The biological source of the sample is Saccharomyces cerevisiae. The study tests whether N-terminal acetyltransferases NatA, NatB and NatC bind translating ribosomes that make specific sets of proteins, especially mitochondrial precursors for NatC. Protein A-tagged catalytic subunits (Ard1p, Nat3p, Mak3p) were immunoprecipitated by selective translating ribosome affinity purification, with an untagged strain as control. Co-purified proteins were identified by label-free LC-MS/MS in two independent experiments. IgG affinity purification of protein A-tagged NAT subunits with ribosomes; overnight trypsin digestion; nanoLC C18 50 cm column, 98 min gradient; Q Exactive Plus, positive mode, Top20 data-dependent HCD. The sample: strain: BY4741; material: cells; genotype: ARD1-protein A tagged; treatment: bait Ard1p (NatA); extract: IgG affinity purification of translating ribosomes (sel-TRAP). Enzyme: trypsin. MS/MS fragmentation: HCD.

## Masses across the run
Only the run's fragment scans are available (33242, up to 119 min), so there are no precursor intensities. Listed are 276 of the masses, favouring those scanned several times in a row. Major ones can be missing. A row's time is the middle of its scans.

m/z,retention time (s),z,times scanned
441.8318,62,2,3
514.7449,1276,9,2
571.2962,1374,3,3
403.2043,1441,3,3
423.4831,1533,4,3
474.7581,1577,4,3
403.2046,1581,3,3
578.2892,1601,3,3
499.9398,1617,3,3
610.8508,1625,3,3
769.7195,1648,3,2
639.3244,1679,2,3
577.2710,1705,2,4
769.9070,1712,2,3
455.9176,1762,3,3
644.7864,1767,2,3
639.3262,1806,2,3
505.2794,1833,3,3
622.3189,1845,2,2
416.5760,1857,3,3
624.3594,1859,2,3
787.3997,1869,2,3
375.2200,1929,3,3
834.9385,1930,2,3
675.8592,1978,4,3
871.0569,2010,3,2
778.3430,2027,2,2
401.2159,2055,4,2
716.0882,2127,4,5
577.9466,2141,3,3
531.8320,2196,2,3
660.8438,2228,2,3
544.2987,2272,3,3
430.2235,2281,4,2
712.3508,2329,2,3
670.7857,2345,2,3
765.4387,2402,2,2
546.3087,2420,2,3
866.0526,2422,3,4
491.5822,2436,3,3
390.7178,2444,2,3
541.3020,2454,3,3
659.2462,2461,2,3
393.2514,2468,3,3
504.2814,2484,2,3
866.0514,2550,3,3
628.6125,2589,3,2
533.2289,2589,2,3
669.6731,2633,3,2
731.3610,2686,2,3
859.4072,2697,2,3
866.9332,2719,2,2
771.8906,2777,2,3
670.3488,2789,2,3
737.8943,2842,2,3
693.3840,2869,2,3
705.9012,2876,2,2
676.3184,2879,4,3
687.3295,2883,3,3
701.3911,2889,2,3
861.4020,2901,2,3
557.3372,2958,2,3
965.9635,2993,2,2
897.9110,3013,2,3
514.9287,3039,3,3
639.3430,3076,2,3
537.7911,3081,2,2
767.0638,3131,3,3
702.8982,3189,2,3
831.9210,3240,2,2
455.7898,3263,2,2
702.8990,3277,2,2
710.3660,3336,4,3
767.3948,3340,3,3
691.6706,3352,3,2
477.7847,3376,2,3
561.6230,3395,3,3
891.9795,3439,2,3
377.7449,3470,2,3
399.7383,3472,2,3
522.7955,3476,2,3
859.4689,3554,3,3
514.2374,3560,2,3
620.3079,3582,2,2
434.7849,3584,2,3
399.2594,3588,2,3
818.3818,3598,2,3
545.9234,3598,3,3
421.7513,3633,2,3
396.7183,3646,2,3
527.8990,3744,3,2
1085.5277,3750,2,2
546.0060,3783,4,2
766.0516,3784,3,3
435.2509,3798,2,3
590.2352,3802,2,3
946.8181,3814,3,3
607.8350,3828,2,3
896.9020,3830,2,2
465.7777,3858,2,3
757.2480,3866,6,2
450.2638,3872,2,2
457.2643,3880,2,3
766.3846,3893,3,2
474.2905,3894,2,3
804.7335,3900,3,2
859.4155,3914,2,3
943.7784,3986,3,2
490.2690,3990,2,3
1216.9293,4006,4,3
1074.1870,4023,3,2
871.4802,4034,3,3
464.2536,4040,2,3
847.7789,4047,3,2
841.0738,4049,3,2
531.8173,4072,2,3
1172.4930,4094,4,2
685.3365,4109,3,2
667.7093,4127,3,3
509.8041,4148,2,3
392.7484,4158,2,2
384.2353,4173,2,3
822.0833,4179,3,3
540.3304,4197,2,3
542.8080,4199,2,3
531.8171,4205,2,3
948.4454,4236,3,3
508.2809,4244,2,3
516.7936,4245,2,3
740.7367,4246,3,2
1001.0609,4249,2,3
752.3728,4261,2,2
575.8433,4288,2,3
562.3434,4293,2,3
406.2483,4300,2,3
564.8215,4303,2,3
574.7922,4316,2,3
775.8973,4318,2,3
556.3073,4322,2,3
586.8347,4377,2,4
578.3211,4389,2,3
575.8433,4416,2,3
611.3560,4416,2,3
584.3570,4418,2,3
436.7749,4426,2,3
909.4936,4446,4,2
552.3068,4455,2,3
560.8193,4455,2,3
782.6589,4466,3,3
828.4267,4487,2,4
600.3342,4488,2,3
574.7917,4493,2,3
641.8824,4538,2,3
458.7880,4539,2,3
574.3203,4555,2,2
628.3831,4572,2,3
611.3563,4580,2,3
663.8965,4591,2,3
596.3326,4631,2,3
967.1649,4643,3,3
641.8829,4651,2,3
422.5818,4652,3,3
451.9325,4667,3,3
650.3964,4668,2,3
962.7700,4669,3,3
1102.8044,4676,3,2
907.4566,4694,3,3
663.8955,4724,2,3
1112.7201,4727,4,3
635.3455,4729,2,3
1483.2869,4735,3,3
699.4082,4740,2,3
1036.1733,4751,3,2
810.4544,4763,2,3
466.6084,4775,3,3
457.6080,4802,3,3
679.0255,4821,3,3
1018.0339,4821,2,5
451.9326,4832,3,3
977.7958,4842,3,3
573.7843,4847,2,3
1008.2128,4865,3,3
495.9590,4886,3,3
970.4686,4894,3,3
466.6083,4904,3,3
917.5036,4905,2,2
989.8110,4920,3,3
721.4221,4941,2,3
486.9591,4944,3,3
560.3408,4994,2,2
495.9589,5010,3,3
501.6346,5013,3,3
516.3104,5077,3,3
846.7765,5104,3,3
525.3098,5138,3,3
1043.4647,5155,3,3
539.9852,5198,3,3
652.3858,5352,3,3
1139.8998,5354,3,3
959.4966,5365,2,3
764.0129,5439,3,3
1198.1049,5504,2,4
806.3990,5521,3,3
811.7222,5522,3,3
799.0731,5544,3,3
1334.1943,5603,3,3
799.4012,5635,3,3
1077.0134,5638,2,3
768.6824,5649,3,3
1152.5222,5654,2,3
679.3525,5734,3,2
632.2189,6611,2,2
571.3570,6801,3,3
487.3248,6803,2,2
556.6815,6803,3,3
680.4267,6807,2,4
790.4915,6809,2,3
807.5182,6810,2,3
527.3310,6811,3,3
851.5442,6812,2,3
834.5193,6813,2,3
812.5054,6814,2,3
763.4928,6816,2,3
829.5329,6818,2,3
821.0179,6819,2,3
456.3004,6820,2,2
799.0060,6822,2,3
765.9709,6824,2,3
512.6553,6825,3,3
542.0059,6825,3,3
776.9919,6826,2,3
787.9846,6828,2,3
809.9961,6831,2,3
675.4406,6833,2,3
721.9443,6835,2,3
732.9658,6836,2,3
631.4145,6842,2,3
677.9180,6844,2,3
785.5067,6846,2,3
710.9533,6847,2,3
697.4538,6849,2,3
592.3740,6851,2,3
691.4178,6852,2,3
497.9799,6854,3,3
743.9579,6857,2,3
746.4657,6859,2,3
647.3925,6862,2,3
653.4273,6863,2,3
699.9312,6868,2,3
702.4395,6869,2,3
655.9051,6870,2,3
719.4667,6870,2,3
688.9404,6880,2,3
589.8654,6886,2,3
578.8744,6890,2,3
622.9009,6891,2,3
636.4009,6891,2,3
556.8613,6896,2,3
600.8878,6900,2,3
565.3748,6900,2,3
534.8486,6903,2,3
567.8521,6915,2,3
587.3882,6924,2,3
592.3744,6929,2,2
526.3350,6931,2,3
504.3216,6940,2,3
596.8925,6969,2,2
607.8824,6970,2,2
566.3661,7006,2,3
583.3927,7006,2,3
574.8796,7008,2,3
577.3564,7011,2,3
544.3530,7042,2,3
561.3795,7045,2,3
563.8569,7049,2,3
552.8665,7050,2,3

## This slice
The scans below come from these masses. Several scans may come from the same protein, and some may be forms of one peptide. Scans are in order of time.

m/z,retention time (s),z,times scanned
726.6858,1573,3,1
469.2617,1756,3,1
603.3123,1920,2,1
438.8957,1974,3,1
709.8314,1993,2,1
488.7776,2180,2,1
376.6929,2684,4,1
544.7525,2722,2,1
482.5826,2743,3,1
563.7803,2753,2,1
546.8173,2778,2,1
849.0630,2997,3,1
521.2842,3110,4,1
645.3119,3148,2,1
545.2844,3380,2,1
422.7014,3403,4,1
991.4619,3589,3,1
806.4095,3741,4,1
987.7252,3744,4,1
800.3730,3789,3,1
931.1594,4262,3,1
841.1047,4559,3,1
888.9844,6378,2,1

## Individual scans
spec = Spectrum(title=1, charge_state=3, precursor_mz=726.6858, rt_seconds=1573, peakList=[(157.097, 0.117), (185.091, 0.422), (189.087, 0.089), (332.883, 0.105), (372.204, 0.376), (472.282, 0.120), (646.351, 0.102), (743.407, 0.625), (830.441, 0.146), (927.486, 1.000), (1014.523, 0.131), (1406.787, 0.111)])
Interpreted peaks: y4 at 472.282, y6 +SS at 646.351, y7 +P at 743.407, y7++ at 372.204, y8 +S at 830.441, y9 +P at 927.486, y10 +S at 1014.523, b2 +TS at 189.087, int(SP-CO) at 157.097, int(SP) at 185.091
Candidates:
* TSPSPTGPNPNNSPSPSSPISR (90%)

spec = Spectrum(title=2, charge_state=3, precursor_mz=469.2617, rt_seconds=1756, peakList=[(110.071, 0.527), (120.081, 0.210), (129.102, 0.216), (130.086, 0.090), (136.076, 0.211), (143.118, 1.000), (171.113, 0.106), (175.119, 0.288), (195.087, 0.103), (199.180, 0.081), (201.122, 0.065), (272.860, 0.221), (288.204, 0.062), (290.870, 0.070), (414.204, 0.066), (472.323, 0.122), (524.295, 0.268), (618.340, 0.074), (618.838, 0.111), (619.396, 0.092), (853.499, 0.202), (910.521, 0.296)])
Interpreted peaks: y1 +R at 175.119, y2 +L at 288.204, y4 +AL at 472.323, y5 +F at 619.396, y7 +PH at 853.499, y8 +G at 910.521, y9++ +H at 524.295, y11++ +ST at 618.340, b2 +GL at 171.113, a2 at 143.118, int(HG) at 195.087, int(LS) at 201.122, immonium H at 110.071, immonium F at 120.081, y11++ isotope at 618.838
Candidates:
* GLSTHGPHFALLR (99%)

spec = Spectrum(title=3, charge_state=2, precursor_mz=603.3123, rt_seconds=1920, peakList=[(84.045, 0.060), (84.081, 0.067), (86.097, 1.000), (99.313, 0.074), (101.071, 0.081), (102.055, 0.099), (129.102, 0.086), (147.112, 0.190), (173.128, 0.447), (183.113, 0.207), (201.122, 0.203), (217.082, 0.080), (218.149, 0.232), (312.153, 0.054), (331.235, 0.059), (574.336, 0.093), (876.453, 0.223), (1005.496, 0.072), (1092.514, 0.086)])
Interpreted peaks: y1 +K at 147.112, y2 +A at 218.149, y3 +L at 331.235, y5 +GW at 574.336, y8 +SNT at 876.453, y9 +E at 1005.496, b2 +LS at 201.122, y1-H2O at 129.102, b2-H2O at 183.113, b3-H2O at 312.153, a2 at 173.128, int(SE) at 217.082, immonium E-H2O at 84.045, immonium K-NH3 at 84.081, immonium L/I at 86.097, immonium E at 102.055
Candidates:
* LSESNTGWLAK (99%)

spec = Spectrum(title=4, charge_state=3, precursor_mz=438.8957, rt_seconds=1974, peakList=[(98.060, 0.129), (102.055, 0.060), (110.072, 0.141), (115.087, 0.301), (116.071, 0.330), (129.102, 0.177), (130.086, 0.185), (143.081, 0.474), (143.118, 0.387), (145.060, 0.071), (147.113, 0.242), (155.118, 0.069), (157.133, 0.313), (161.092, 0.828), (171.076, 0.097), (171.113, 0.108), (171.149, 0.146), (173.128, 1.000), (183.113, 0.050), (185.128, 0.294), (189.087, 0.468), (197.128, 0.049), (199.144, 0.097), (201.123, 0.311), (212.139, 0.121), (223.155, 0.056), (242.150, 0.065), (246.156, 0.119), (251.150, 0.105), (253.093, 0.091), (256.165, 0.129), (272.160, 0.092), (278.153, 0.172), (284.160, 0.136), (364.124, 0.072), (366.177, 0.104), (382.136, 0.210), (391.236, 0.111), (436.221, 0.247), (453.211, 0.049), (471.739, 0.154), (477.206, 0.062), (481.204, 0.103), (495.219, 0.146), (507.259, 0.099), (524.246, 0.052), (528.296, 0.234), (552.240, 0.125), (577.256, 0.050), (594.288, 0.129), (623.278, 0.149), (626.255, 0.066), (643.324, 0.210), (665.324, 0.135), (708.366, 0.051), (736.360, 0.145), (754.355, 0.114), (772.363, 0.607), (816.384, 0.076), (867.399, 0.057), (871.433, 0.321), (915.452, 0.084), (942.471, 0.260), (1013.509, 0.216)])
Interpreted peaks: y1 +K at 147.113, y2 +M at 278.153, y3 +I at 391.236, y4 +H at 528.296, y5 +D at 643.324, y6 +E at 772.363, y7 +V at 871.433, y7++ at 436.221, y8 +A at 942.471, y8++ at 471.739, y9 +A at 1013.509, y9++ at 507.259, b2 +TS at 189.087, y1-H2O at 129.102, y1-NH3 at 130.086, y6-H2O at 754.355, b2-H2O at 171.076, b3-H2O at 284.160, a2 at 161.092, int(AA-CO) at 115.087, int(AA) at 143.081, int(AV-CO) at 143.118, int(IA-CO) at 157.133, int(AV) at 171.113, int(SI-CO) at 173.128, int(SI-H2O) at 183.113, int(IA) at 185.128, int(SI) at 201.123, int(HI-CO) at 223.155, int(AAV) at 242.150, int(HI) at 251.150, int(DH) at 253.093, int(IAA) at 256.165, int(SIA) at 272.160, int(EDH-H2O) at 364.124, int(DHI) at 366.177, int(EDH) at 382.136, int(VEDH) at 481.204, int(EDHI) at 495.219, immonium E at 102.055, immonium H at 110.072
Candidates:
* TSIAAVEDHIMK (99%)

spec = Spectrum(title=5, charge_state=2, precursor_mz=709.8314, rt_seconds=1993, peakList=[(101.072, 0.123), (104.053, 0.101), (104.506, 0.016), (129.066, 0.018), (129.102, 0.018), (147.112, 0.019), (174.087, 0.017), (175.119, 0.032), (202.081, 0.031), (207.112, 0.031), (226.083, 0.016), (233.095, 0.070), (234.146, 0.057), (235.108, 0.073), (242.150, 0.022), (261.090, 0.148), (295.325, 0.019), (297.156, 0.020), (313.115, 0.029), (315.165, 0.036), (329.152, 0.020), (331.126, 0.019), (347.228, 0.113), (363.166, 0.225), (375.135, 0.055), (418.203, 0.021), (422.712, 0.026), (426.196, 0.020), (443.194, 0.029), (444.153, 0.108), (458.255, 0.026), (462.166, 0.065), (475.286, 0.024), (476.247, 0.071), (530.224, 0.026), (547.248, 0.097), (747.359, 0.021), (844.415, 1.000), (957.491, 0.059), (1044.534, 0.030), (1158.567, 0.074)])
Interpreted peaks: y1 +R at 175.119, y3 +NE at 418.203, y4 +E at 547.248, y6 +SI at 747.359, y7 +P at 844.415, y7++ at 422.712, y8 +L at 957.491, y9 +S at 1044.534, y10 +N at 1158.567, b2 +ME at 261.090, b3 +N at 375.135, b4 +S at 462.166, y4-NH3 at 530.224, b4-H2O at 444.153, a2 at 233.095, int(NS-CO) at 174.087, int(NS) at 202.081, int(NSL-H2O) at 297.156, int(ENS-H2O) at 313.115, int(NSL) at 315.165, int(ENS) at 331.126, immonium M at 104.053
Candidates:
* MENSLPSIENER (99%)

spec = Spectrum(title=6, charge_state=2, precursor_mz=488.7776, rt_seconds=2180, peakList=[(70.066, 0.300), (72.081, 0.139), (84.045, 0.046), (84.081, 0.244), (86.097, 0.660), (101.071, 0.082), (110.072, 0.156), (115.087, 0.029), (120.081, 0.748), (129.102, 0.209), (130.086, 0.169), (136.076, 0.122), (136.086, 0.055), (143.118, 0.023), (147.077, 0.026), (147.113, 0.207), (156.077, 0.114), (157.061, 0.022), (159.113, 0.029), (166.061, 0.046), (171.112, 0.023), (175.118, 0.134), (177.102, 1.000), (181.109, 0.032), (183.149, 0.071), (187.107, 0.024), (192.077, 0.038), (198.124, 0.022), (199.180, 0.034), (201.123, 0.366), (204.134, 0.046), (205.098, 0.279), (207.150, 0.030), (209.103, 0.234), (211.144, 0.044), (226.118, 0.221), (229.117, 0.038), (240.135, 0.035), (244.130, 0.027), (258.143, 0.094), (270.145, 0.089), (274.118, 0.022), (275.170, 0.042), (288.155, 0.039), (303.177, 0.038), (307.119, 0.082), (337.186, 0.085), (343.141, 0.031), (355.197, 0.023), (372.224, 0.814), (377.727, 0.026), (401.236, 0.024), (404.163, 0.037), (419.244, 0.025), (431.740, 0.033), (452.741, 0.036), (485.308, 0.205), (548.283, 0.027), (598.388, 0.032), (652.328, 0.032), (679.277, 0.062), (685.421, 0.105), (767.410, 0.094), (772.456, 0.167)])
Interpreted peaks: y1 +K at 147.113, y2 +Q at 275.170, y3 +P at 372.224, y4 +L at 485.308, y5 +I at 598.388, y6 +S at 685.421, y7 +S at 772.456, b2 +GF at 205.098, y1-H2O at 129.102, y1-NH3 at 130.086, y2-NH3 at 258.143, y3-NH3 at 355.197, y7-H2O++ at 377.727, b3-H2O at 274.118, a2 at 177.102, int(LP-CO) at 183.149, int(PQ-CO) at 198.124, int(SI) at 201.123, int(LP) at 211.144, int(PQ) at 226.118, int(SSI-H2O) at 270.145, int(SSI) at 288.155, int(SSIL) at 401.236, immonium P at 70.066, immonium Q-NH3 at 84.045, immonium K-NH3 at 84.081, immonium L/I at 86.097, immonium Q at 101.071, immonium F at 120.081
Candidates:
* GFSSILPQK (99%)

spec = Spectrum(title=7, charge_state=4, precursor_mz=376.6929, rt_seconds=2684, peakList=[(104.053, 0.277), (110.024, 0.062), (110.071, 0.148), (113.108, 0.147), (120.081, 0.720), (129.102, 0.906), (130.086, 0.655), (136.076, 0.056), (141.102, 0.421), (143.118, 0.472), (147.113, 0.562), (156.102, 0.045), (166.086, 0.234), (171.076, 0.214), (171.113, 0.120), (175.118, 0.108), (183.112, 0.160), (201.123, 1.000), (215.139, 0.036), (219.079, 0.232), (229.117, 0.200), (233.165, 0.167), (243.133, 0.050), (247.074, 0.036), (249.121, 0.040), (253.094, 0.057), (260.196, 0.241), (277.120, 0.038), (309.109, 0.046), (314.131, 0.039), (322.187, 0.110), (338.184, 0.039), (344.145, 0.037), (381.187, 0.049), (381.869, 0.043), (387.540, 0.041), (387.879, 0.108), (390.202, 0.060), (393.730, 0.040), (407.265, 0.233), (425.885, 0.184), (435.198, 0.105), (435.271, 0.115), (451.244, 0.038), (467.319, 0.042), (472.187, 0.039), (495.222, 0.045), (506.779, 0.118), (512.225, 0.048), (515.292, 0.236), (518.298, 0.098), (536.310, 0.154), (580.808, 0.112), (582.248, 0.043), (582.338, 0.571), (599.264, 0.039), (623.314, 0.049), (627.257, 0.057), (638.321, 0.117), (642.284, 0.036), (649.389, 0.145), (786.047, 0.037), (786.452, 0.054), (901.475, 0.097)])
Interpreted peaks: y1 +K at 147.113, y2 +L at 260.196, y3 +F at 407.265, y4 +E at 536.310, y5 +L at 649.389, y6 +H at 786.452, y6++ at 393.730, y7 +D at 901.475, y7++ at 451.244, y8++ +K at 515.292, y9++ +M at 580.808, y9+++ at 387.540, y10++ +D at 638.321, y10+++ at 425.885, b2 +DL at 229.117, b3 +D at 344.145, y1-H2O at 129.102, y1-NH3 at 130.086, y4-H2O at 518.298, y8-NH3++ at 506.779, a2 at 201.123, int(LE-CO) at 215.139, int(DM-CO) at 219.079, int(LE) at 243.133, int(DM) at 247.074, int(EF-CO) at 249.121, int(DH) at 253.094, int(EF) at 277.120, int(KDH) at 381.187, int(LEF) at 390.202, int(DHLE) at 495.222, int(MKDH) at 512.225, immonium M at 104.053, immonium H at 110.071, immonium F at 120.081
Candidates:
* DLDMKDHLEFLK (99%)

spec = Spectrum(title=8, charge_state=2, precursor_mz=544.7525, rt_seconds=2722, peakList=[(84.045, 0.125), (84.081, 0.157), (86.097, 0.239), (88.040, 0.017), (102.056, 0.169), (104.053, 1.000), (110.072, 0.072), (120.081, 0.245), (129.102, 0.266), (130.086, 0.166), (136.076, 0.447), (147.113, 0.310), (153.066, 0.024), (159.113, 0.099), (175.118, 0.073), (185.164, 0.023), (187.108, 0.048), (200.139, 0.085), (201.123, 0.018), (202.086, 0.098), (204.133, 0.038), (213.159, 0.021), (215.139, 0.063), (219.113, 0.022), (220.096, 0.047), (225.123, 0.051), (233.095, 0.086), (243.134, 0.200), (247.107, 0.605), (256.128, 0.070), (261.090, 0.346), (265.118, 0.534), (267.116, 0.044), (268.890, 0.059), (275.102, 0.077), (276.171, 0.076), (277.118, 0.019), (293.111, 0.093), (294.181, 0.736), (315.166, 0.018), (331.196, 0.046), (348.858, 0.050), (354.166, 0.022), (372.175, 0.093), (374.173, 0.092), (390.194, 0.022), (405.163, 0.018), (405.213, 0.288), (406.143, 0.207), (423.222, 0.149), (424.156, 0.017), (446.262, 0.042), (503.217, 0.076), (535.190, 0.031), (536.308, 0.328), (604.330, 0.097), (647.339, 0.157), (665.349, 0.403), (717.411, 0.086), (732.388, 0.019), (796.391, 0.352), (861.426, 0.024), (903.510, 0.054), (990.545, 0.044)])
Interpreted peaks: y1 +K at 147.113, y2 +F at 294.181, y3 +E at 423.222, y4 +L at 536.308, y5 +E at 665.349, y6 +M at 796.391, b2 +EY at 293.111, b3 +M at 424.156, y1-H2O at 129.102, y1-NH3 at 130.086, y2-H2O at 276.171, y3-H2O at 405.213, y5-H2O at 647.339, b2-H2O at 275.102, b3-H2O at 406.143, b4-H2O at 535.190, a1 at 102.056, a2 at 265.118, int(EL-CO) at 215.139, int(EL-H2O) at 225.123, int(ME-CO) at 233.095, int(EL) at 243.134, int(ME) at 261.090, int(EF) at 277.118, int(ELE-H2O) at 354.166, int(ELE) at 372.175, int(MEL) at 374.173, int(MELE) at 503.217, immonium E-H2O at 84.045, immonium K-NH3 at 84.081, immonium L/I at 86.097, immonium M at 104.053, immonium F at 120.081, immonium Y at 136.076
Candidates:
* EYMELEFK (99%)

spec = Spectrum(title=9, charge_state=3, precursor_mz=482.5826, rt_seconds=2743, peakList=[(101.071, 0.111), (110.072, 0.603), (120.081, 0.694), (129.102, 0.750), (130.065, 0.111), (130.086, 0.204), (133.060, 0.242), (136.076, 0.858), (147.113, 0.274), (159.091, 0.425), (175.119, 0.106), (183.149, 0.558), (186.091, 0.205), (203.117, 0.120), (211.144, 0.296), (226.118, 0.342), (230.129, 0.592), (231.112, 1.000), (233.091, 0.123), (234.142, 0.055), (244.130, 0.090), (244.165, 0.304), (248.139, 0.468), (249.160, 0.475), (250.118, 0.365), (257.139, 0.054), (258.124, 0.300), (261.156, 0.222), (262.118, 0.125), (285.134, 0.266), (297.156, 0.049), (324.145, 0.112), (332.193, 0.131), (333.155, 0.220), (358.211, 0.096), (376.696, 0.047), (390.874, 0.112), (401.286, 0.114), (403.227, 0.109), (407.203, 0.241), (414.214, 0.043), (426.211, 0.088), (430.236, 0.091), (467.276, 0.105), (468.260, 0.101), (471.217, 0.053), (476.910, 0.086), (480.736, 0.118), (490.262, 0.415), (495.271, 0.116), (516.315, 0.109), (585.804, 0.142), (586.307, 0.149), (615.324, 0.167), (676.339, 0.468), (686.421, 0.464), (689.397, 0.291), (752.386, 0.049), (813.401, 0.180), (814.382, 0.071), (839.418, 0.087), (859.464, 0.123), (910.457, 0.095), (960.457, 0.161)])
Interpreted peaks: y1 +K at 147.113, y2 +N at 261.156, y3 +A at 332.193, y4 +A at 403.227, y5 +S at 490.262, y6 +W at 676.339, y7 +H at 813.401, y7++ at 407.203, y8 +F at 960.457, y8++ at 480.736, y10++ +PI at 585.804, y10+++ at 390.874, y1-H2O at 129.102, y1-NH3 at 130.086, y2-NH3 at 244.130, b2-H2O at 258.124, b4-H2O at 468.260, b5-H2O at 615.324, b6-H2O at 752.386, b6-H2O++ at 376.696, a1 at 101.071, a2 at 248.139, precursor-NH3+++ at 476.910, int(FPI) at 358.211, int(FHW) at 471.217, int(PIFH) at 495.271, immonium H at 110.072, immonium F at 120.081, immonium W at 159.091, y10++ isotope at 586.307
Candidates:
* QFPIFHWSAANK (99%)

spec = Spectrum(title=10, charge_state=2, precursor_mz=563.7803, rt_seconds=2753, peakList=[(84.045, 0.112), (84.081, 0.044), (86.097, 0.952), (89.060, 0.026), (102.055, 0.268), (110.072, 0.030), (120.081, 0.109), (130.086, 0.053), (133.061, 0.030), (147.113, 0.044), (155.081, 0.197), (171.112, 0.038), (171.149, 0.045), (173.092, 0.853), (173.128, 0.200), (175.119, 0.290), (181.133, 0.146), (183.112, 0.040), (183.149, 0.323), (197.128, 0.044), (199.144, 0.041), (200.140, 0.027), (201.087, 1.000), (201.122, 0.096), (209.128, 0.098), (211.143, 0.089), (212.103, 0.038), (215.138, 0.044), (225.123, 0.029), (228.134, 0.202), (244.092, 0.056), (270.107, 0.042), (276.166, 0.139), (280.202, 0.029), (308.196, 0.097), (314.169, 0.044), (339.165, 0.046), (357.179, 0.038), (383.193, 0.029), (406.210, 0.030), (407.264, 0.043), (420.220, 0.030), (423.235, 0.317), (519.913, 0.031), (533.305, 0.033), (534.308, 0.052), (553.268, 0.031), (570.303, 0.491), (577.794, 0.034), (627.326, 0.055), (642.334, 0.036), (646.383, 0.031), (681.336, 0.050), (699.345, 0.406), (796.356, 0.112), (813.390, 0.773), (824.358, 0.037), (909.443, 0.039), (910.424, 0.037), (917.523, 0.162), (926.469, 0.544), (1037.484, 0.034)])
Interpreted peaks: y1 +R at 175.119, y2 +T at 276.166, y3 +F at 423.235, y4 +F at 570.303, y5 +E at 699.345, y6 +N at 813.390, y7 +L at 926.469, b2 +AE at 201.087, b3 +L at 314.169, y3-NH3 at 406.210, y5-H2O at 681.336, y6-NH3 at 796.356, y7-NH3 at 909.443, a2 at 173.092, int(LN-CO) at 200.140, int(LN) at 228.134, int(NE) at 244.092, int(ELN-H2O) at 339.165, int(ELN) at 357.179, immonium E-H2O at 84.045, immonium L/I at 86.097, immonium E at 102.055, immonium F at 120.081
Candidates:
* AELNEFFTR (99%)

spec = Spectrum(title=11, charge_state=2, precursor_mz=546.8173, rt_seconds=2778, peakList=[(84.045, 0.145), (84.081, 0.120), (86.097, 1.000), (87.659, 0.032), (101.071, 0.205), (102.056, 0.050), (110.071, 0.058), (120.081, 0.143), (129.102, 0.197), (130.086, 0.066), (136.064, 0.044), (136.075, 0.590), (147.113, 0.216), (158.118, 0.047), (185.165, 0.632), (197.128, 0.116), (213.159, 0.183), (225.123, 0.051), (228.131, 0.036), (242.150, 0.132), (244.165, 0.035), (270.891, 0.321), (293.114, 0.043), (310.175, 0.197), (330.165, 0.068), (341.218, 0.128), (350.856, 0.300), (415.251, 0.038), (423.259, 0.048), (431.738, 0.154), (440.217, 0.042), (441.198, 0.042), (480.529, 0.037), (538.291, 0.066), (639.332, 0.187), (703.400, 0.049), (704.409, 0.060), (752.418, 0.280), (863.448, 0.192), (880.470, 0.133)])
Interpreted peaks: y1 +K at 147.113, y2 +Y at 310.175, y3 +I at 423.259, y4 +D at 538.291, y5 +T at 639.332, y6 +I at 752.418, y7 +Q at 880.470, b2 +VL at 213.159, b3 +Q at 341.218, y1-H2O at 129.102, y1-NH3 at 130.086, y7-NH3 at 863.448, y7-H2O++ at 431.738, a2 at 185.165, int(LQ) at 242.150, int(ITD) at 330.165, immonium Q-NH3 at 84.045, immonium K-NH3 at 84.081, immonium L/I at 86.097, immonium Q at 101.071, immonium Y at 136.075
Candidates:
* VLQITDIYK (99%)

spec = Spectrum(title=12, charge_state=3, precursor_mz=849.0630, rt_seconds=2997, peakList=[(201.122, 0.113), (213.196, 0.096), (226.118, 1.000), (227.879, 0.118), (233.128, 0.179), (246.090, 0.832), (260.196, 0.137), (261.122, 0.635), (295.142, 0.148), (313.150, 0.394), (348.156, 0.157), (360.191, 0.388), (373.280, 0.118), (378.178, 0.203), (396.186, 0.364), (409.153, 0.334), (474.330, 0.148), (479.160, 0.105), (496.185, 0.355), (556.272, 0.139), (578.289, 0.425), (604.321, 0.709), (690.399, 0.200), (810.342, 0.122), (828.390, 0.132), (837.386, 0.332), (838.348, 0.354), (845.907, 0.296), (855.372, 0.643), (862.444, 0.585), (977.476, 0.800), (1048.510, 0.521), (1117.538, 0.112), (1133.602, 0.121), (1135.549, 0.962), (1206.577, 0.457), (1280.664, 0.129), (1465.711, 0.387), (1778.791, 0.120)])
Interpreted peaks: y2 +LK at 260.196, y3 +I at 373.280, y4 +T at 474.330, y6 +ES at 690.399, y8 +GD at 862.444, y9 +D at 977.476, y10 +A at 1048.510, y11 +S at 1135.549, y12 +A at 1206.577, y15 +STA at 1465.711, y17++ +PQ at 845.907, b2 +MN at 246.090, b3 +Y at 409.153, b4 +S at 496.185, b7 +PYV at 855.372, y11-H2O at 1117.538, y17-NH3++ at 837.386, b4-NH3 at 479.160, b7-NH3 at 838.348, int(PQ) at 226.118, int(PY-CO) at 233.128, int(PY) at 261.122, int(PQS-H2O) at 295.142, int(PQS) at 313.150, int(YSP) at 348.156, int(PYV) at 360.191, int(PQSTAA) at 556.272
Candidates:
* MNYSPYVPQSTAASADGDESTILK (99%)

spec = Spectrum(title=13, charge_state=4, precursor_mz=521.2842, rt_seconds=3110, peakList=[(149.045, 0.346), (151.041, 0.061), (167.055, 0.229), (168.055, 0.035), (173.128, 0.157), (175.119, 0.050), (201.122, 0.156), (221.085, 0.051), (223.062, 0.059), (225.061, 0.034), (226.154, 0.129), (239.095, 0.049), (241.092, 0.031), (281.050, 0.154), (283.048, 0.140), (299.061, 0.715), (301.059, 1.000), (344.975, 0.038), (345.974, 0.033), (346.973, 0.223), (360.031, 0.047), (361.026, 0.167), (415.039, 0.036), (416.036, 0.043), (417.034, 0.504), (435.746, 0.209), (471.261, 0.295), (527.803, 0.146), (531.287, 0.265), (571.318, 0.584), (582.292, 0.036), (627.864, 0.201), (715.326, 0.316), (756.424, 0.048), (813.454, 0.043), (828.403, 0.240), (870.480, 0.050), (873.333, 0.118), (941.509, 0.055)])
Interpreted peaks: y1 +R at 175.119, y5 at 531.287, y7 +PK at 756.424, y8 +G at 813.454, y9 +G at 870.480, y9++ at 435.746, y10++ +A at 471.261, y11++ +L at 527.803, y13++ +LS at 627.864, b7 at 715.326, b8 +L at 828.403, b9 +L at 941.509, b11++ +SL at 571.318, b6-H2O at 582.292
Candidates:
* KAN[+0.9840]GLDDLLSLAGGPKPASTR (80%)
* other (20%)

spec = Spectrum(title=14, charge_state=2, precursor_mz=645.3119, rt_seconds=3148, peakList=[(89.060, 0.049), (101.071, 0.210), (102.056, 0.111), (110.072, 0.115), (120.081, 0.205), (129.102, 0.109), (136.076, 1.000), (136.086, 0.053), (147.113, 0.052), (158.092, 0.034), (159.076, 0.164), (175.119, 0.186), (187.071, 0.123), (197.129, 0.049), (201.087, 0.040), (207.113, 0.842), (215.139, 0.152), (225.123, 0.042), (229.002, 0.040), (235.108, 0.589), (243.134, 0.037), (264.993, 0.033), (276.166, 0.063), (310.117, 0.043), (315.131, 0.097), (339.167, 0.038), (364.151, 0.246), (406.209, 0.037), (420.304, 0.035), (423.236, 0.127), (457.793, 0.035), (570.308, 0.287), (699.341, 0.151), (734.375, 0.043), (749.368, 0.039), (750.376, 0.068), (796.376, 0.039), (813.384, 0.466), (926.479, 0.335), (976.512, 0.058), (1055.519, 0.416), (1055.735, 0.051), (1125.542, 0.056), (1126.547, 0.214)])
Compared with scan 10, this peptide measures about 163.06 Da heavier. The peaks in common include that scan's y1, y2, y3, y4, y5, y6 and y7. Shifted by that mass: scan 10's b2 to 364.151 (b3 here).
Interpreted peaks: y1 +R at 175.119, y2 +T at 276.166, y3 +F at 423.236, y4 +F at 570.308, y5 +E at 699.341, y6 +N at 813.384, y7 +L at 926.479, y8 +E at 1055.519, y9 +A at 1126.547, b2 +YA at 235.108, b3 +E at 364.151, y1-NH3 at 158.092, y3-NH3 at 406.209, y6-NH3 at 796.376, a2 at 207.113, int(AE) at 201.087, int(EL-CO) at 215.139, int(EL-H2O) at 225.123, int(EL) at 243.134, immonium E at 102.056, immonium F at 120.081, immonium Y at 136.076
Candidates:
* YAELNEFFTR (99%)

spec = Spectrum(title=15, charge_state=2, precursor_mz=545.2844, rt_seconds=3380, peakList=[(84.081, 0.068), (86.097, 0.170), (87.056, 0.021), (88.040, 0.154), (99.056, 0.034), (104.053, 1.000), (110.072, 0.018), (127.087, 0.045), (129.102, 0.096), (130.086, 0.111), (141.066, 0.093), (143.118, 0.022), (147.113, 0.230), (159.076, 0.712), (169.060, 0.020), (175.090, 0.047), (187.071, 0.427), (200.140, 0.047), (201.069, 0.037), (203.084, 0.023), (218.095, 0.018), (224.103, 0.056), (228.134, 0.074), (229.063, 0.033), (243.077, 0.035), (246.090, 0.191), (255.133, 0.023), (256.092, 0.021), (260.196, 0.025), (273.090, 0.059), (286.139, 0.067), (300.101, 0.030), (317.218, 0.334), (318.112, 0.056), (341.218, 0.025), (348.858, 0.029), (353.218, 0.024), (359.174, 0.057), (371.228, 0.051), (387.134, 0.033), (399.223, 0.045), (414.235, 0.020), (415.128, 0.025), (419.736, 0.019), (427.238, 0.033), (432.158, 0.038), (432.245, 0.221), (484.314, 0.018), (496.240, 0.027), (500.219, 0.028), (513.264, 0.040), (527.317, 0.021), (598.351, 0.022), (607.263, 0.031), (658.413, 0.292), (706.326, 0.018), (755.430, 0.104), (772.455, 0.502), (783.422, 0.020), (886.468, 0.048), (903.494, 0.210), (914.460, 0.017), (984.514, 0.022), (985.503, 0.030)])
Interpreted peaks: y1 +K at 147.113, y2 +I at 260.196, y3 +G at 317.218, y4 +D at 432.245, y6 +LL at 658.413, y7 +N at 772.455, y8 +M at 903.494, b2 +DA at 187.071, b3 +M at 318.112, b4 +N at 432.158, y1-H2O at 129.102, y1-NH3 at 130.086, y4-H2O at 414.235, y5-H2O at 527.317, y7-NH3 at 755.430, y8-NH3 at 886.468, b2-H2O at 169.060, b3-H2O at 300.101, b4-NH3 at 415.128, a1 at 88.040, a2 at 159.076, int(AM-CO) at 175.090, int(NL-CO) at 200.140, int(AM) at 203.084, int(MN-CO) at 218.095, int(NL) at 228.134, int(MN) at 246.090, int(LDG) at 286.139, int(NLL) at 341.218, int(MNL) at 359.174, int(LLDG) at 399.223, immonium K-NH3 at 84.081, immonium L/I at 86.097, immonium N at 87.056, immonium M at 104.053
Candidates:
* DAMNLLDGIK (99%)

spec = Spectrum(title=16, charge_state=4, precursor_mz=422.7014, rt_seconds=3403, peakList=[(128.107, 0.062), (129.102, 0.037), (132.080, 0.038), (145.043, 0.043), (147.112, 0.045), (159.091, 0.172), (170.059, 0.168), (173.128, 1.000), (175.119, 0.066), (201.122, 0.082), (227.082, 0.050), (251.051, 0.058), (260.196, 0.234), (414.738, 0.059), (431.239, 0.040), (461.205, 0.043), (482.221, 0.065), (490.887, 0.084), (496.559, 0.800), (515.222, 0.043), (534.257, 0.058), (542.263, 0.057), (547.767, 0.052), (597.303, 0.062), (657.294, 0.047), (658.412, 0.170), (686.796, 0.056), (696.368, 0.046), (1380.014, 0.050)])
Interpreted peaks: none
Candidates: not identified

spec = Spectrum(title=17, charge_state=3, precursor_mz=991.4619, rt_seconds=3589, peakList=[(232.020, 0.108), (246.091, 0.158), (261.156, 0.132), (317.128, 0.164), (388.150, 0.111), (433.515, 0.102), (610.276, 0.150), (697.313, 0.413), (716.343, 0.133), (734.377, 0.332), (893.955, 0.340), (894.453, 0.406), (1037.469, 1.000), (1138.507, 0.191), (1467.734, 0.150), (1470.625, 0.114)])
Interpreted peaks: y3 +GGK at 261.156, y6 +SFD at 610.276, y7 +S at 697.313, y10 +PGW at 1037.469, y11 +T at 1138.507, y15 at 1470.625, b2 +NM at 246.091, b3 +A at 317.128, b8 at 716.343
Candidates:
* NMATGGIAAGAAATSSGLSGGMTPGWSSFDGGK (90%)

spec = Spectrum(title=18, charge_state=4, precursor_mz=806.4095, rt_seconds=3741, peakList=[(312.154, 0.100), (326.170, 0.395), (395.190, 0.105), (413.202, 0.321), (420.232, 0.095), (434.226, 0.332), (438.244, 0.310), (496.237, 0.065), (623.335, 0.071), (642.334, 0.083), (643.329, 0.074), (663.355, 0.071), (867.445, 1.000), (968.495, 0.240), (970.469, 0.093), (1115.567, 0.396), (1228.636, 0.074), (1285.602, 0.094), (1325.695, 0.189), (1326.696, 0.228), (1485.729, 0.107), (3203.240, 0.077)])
Interpreted peaks: y4 at 438.244, y6 +GF at 642.334, y8 +PQ at 867.445, y8++ at 434.226, y9 +T at 968.495, y10 +F at 1115.567, y11 +I at 1228.636, y12 +P at 1325.695, y12++ at 663.355, b8 at 970.469, b11 +LSD at 1285.602, b13 +VT at 1485.729, y4-H2O at 420.232, b3-H2O at 312.154, int(PID) at 326.170, int(DVTP) at 413.202, int(PIDSPI) at 623.335, y12 isotope at 1326.696
Candidates:
* LSEFNEIHLSDVTPIDSPIFTPQGFPHGK (90%)

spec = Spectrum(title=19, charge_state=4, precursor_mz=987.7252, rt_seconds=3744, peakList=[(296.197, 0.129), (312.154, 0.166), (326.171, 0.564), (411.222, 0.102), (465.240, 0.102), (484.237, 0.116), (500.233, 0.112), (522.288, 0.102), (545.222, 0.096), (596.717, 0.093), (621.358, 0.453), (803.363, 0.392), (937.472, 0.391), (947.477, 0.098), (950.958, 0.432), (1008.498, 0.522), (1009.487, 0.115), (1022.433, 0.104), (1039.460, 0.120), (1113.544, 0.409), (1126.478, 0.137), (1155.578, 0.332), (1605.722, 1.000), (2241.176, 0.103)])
Interpreted peaks: y4 at 465.240, y14 at 1605.722, y14++ at 803.363, y17++ +PVV at 950.958, y20++ +PID at 1113.544, b6 at 545.222, b10 at 1039.460, b11 +S at 1126.478, b10-NH3 at 1022.433, int(PVV) at 296.197, int(DPV) at 312.154, int(PID) at 326.171, int(EALP) at 411.222, int(PSVEA) at 484.237, int(PIDPV) at 522.288, int(PIDPVV) at 621.358
Candidates:
* ANSSQGSLMYSPSVEALPIDPVVPQVHETGYNDFGNK (60%)
* other (40%)

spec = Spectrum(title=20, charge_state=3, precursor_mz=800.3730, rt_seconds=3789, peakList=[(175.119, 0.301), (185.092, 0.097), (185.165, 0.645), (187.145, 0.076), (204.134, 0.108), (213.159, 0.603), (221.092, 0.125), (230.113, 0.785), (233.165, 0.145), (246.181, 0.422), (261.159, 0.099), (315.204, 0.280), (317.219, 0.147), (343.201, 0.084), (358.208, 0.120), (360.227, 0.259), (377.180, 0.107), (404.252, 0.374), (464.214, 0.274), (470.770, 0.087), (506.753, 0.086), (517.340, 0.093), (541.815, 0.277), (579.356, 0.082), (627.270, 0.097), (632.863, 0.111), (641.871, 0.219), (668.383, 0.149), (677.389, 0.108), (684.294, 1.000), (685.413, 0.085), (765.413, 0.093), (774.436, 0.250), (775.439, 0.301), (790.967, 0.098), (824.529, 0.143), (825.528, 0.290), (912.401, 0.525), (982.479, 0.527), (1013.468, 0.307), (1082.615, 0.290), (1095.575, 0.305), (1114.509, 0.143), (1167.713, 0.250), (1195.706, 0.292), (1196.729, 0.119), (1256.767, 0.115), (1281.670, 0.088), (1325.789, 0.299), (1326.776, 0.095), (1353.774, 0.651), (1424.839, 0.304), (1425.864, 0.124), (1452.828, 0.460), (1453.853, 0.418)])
Interpreted peaks: y1 +R at 175.119, y3 +SD at 377.180, y4 +S at 464.214, y5 +Y at 627.270, y6 +G at 684.294, y8 +ID at 912.401, y9 +T at 1013.468, y10 +T at 1114.509, b2 +VI at 213.159, b3 +F at 360.227, a2 at 185.165
Candidates:
* VIFLGDYAYGGETTIDGYSSDR (90%)

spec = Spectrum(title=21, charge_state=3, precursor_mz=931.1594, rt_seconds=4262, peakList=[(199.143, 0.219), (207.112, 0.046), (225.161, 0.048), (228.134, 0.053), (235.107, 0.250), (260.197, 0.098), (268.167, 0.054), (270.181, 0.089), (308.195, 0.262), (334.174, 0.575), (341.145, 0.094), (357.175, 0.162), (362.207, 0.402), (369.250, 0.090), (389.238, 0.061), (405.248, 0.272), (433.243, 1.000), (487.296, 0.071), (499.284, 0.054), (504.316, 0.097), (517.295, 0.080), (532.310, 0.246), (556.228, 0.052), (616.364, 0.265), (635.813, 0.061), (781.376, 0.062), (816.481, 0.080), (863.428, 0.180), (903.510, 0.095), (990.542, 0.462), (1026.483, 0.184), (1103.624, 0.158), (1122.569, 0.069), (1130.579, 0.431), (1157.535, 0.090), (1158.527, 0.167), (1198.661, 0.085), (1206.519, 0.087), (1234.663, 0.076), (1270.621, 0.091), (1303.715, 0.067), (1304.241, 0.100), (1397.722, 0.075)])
Interpreted peaks: y2 +IK at 260.197, y3 +E at 389.238, y4 +Q at 517.295, y5 +V at 616.364, y7 +SI at 816.481, y8 +S at 903.510, y9 +S at 990.542, y10 +I at 1103.624, y11 +M at 1234.663, y12 +Y at 1397.722, y20++ at 1130.579, b2 +VV at 199.143, b3 +Y at 362.207, b4 +A at 433.243, b5 +V at 532.310, y4-H2O at 499.284, a4 at 405.248, a5 at 504.316, int(YA-CO) at 207.112, int(VQ) at 228.134, int(YA) at 235.107, int(AVP) at 268.167, int(PPI) at 308.195, int(VYA) at 334.174, int(PDQ) at 341.145, int(VQE) at 357.175
Candidates:
* VVYAVPPIPDQSQYMISSSIVQEIK (99%)

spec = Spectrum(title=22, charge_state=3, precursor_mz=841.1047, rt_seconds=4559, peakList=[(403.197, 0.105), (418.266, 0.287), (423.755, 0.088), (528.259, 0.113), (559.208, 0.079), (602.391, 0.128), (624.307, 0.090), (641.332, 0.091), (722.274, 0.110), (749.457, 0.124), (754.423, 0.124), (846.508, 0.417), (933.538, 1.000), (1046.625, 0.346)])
Interpreted peaks: y4 at 418.266, y6 +AI at 602.391, y7 +F at 749.457, y8 +P at 846.508, y8++ at 423.755, y9 +S at 933.538, y10 +I at 1046.625, b5 at 641.332, b6 +I at 754.423, b5-NH3 at 624.307, int(SPFA) at 403.197, int(LNNW) at 528.259
Candidates:
* ILNNWIGGGSADNYISPFAITGLK (90%)

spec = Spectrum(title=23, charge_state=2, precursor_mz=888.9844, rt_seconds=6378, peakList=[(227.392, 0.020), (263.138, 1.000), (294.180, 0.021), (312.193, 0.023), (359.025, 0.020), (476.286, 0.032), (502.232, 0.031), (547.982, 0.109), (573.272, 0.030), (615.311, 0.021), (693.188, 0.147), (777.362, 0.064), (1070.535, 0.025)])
Interpreted peaks: y2 +PF at 263.138, b5 at 502.232, b6 +L at 615.311, b11-H2O at 1070.535, int(PTL-H2O) at 294.180, int(PTL) at 312.193
Candidates:
* LGAEMLAGFPTLLSLPF (60%)
* other (40%)

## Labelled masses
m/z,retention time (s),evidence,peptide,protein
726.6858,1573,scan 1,TSPSPTGPNPNNSPSPSSPISR,SEC16
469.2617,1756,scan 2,GLSTHGPHFALLR,XRN1
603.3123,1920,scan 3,LSESNTGWLAK,SEC16
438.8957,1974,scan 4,TSIAAVEDHIMK,XRN1
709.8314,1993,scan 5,MENSLPSIENER,SEC16
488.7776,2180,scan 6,GFSSILPQK,SEC16
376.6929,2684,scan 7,DLDMKDHLEFLK,XRN1
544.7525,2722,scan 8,EYMELEFK,XRN1
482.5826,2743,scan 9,QFPIFHWSAANK,SEC16
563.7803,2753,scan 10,AELNEFFTR,RPS3
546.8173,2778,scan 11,VLQITDIYK,XRN1
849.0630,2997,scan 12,MNYSPYVPQSTAASADGDESTILK,SEC16
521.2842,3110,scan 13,KAN[+0.9840]GLDDLLSLAGGPKPASTR (uncertain),"SEC16, if the peptide is right"
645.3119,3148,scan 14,YAELNEFFTR,RPS3
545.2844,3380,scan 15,DAMNLLDGIK,XRN1
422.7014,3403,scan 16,unknown,-
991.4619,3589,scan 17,NMATGGIAAGAAATSSGLSGGMTPGWSSFDGGK,SPT5
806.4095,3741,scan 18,LSEFNEIHLSDVTPIDSPIFTPQGFPHGK,TRS120
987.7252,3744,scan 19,ANSSQGSLMYSPSVEALPIDPVVPQVHETGYNDFGNK (uncertain),"SEC16, if the peptide is right"
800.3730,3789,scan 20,VIFLGDYAYGGETTIDGYSSDR,XRN1
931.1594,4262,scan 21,VVYAVPPIPDQSQYMISSSIVQEIK,SEC16
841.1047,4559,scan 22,ILNNWIGGGSADNYISPFAITGLK,NOB1
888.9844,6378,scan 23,LGAEMLAGFPTLLSLPF (uncertain),"XRN1, if the peptide is right"

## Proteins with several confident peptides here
- Scans 1, 3, 5, 6, 9, 12 and 21: 7 peptides of COPII coat assembly protein SEC16 (SEC16, P48415). These scans cover residues 992-1028, 1330-1338, 1389-1399, 1757-1768, 1862-1885 and 2127-2148 of its 2195 residues. Scans 13 and 19 may belong here too.
- Scans 2, 4, 7, 8, 11, 15 and 20: 7 peptides of 5'-3' exoribonuclease 1 (XRN1, P22147). These scans cover residues 213-225, 255-262, 423-434, 768-776, 929-950, 1086-1095 and 1118-1129 of its 1528 residues. Scan 23 may belong here too.
- Scans 10 and 14: 2 peptides of Small ribosomal subunit protein uS3 (RPS3, P05750). These scans cover residues 18-27 of its 240 residues.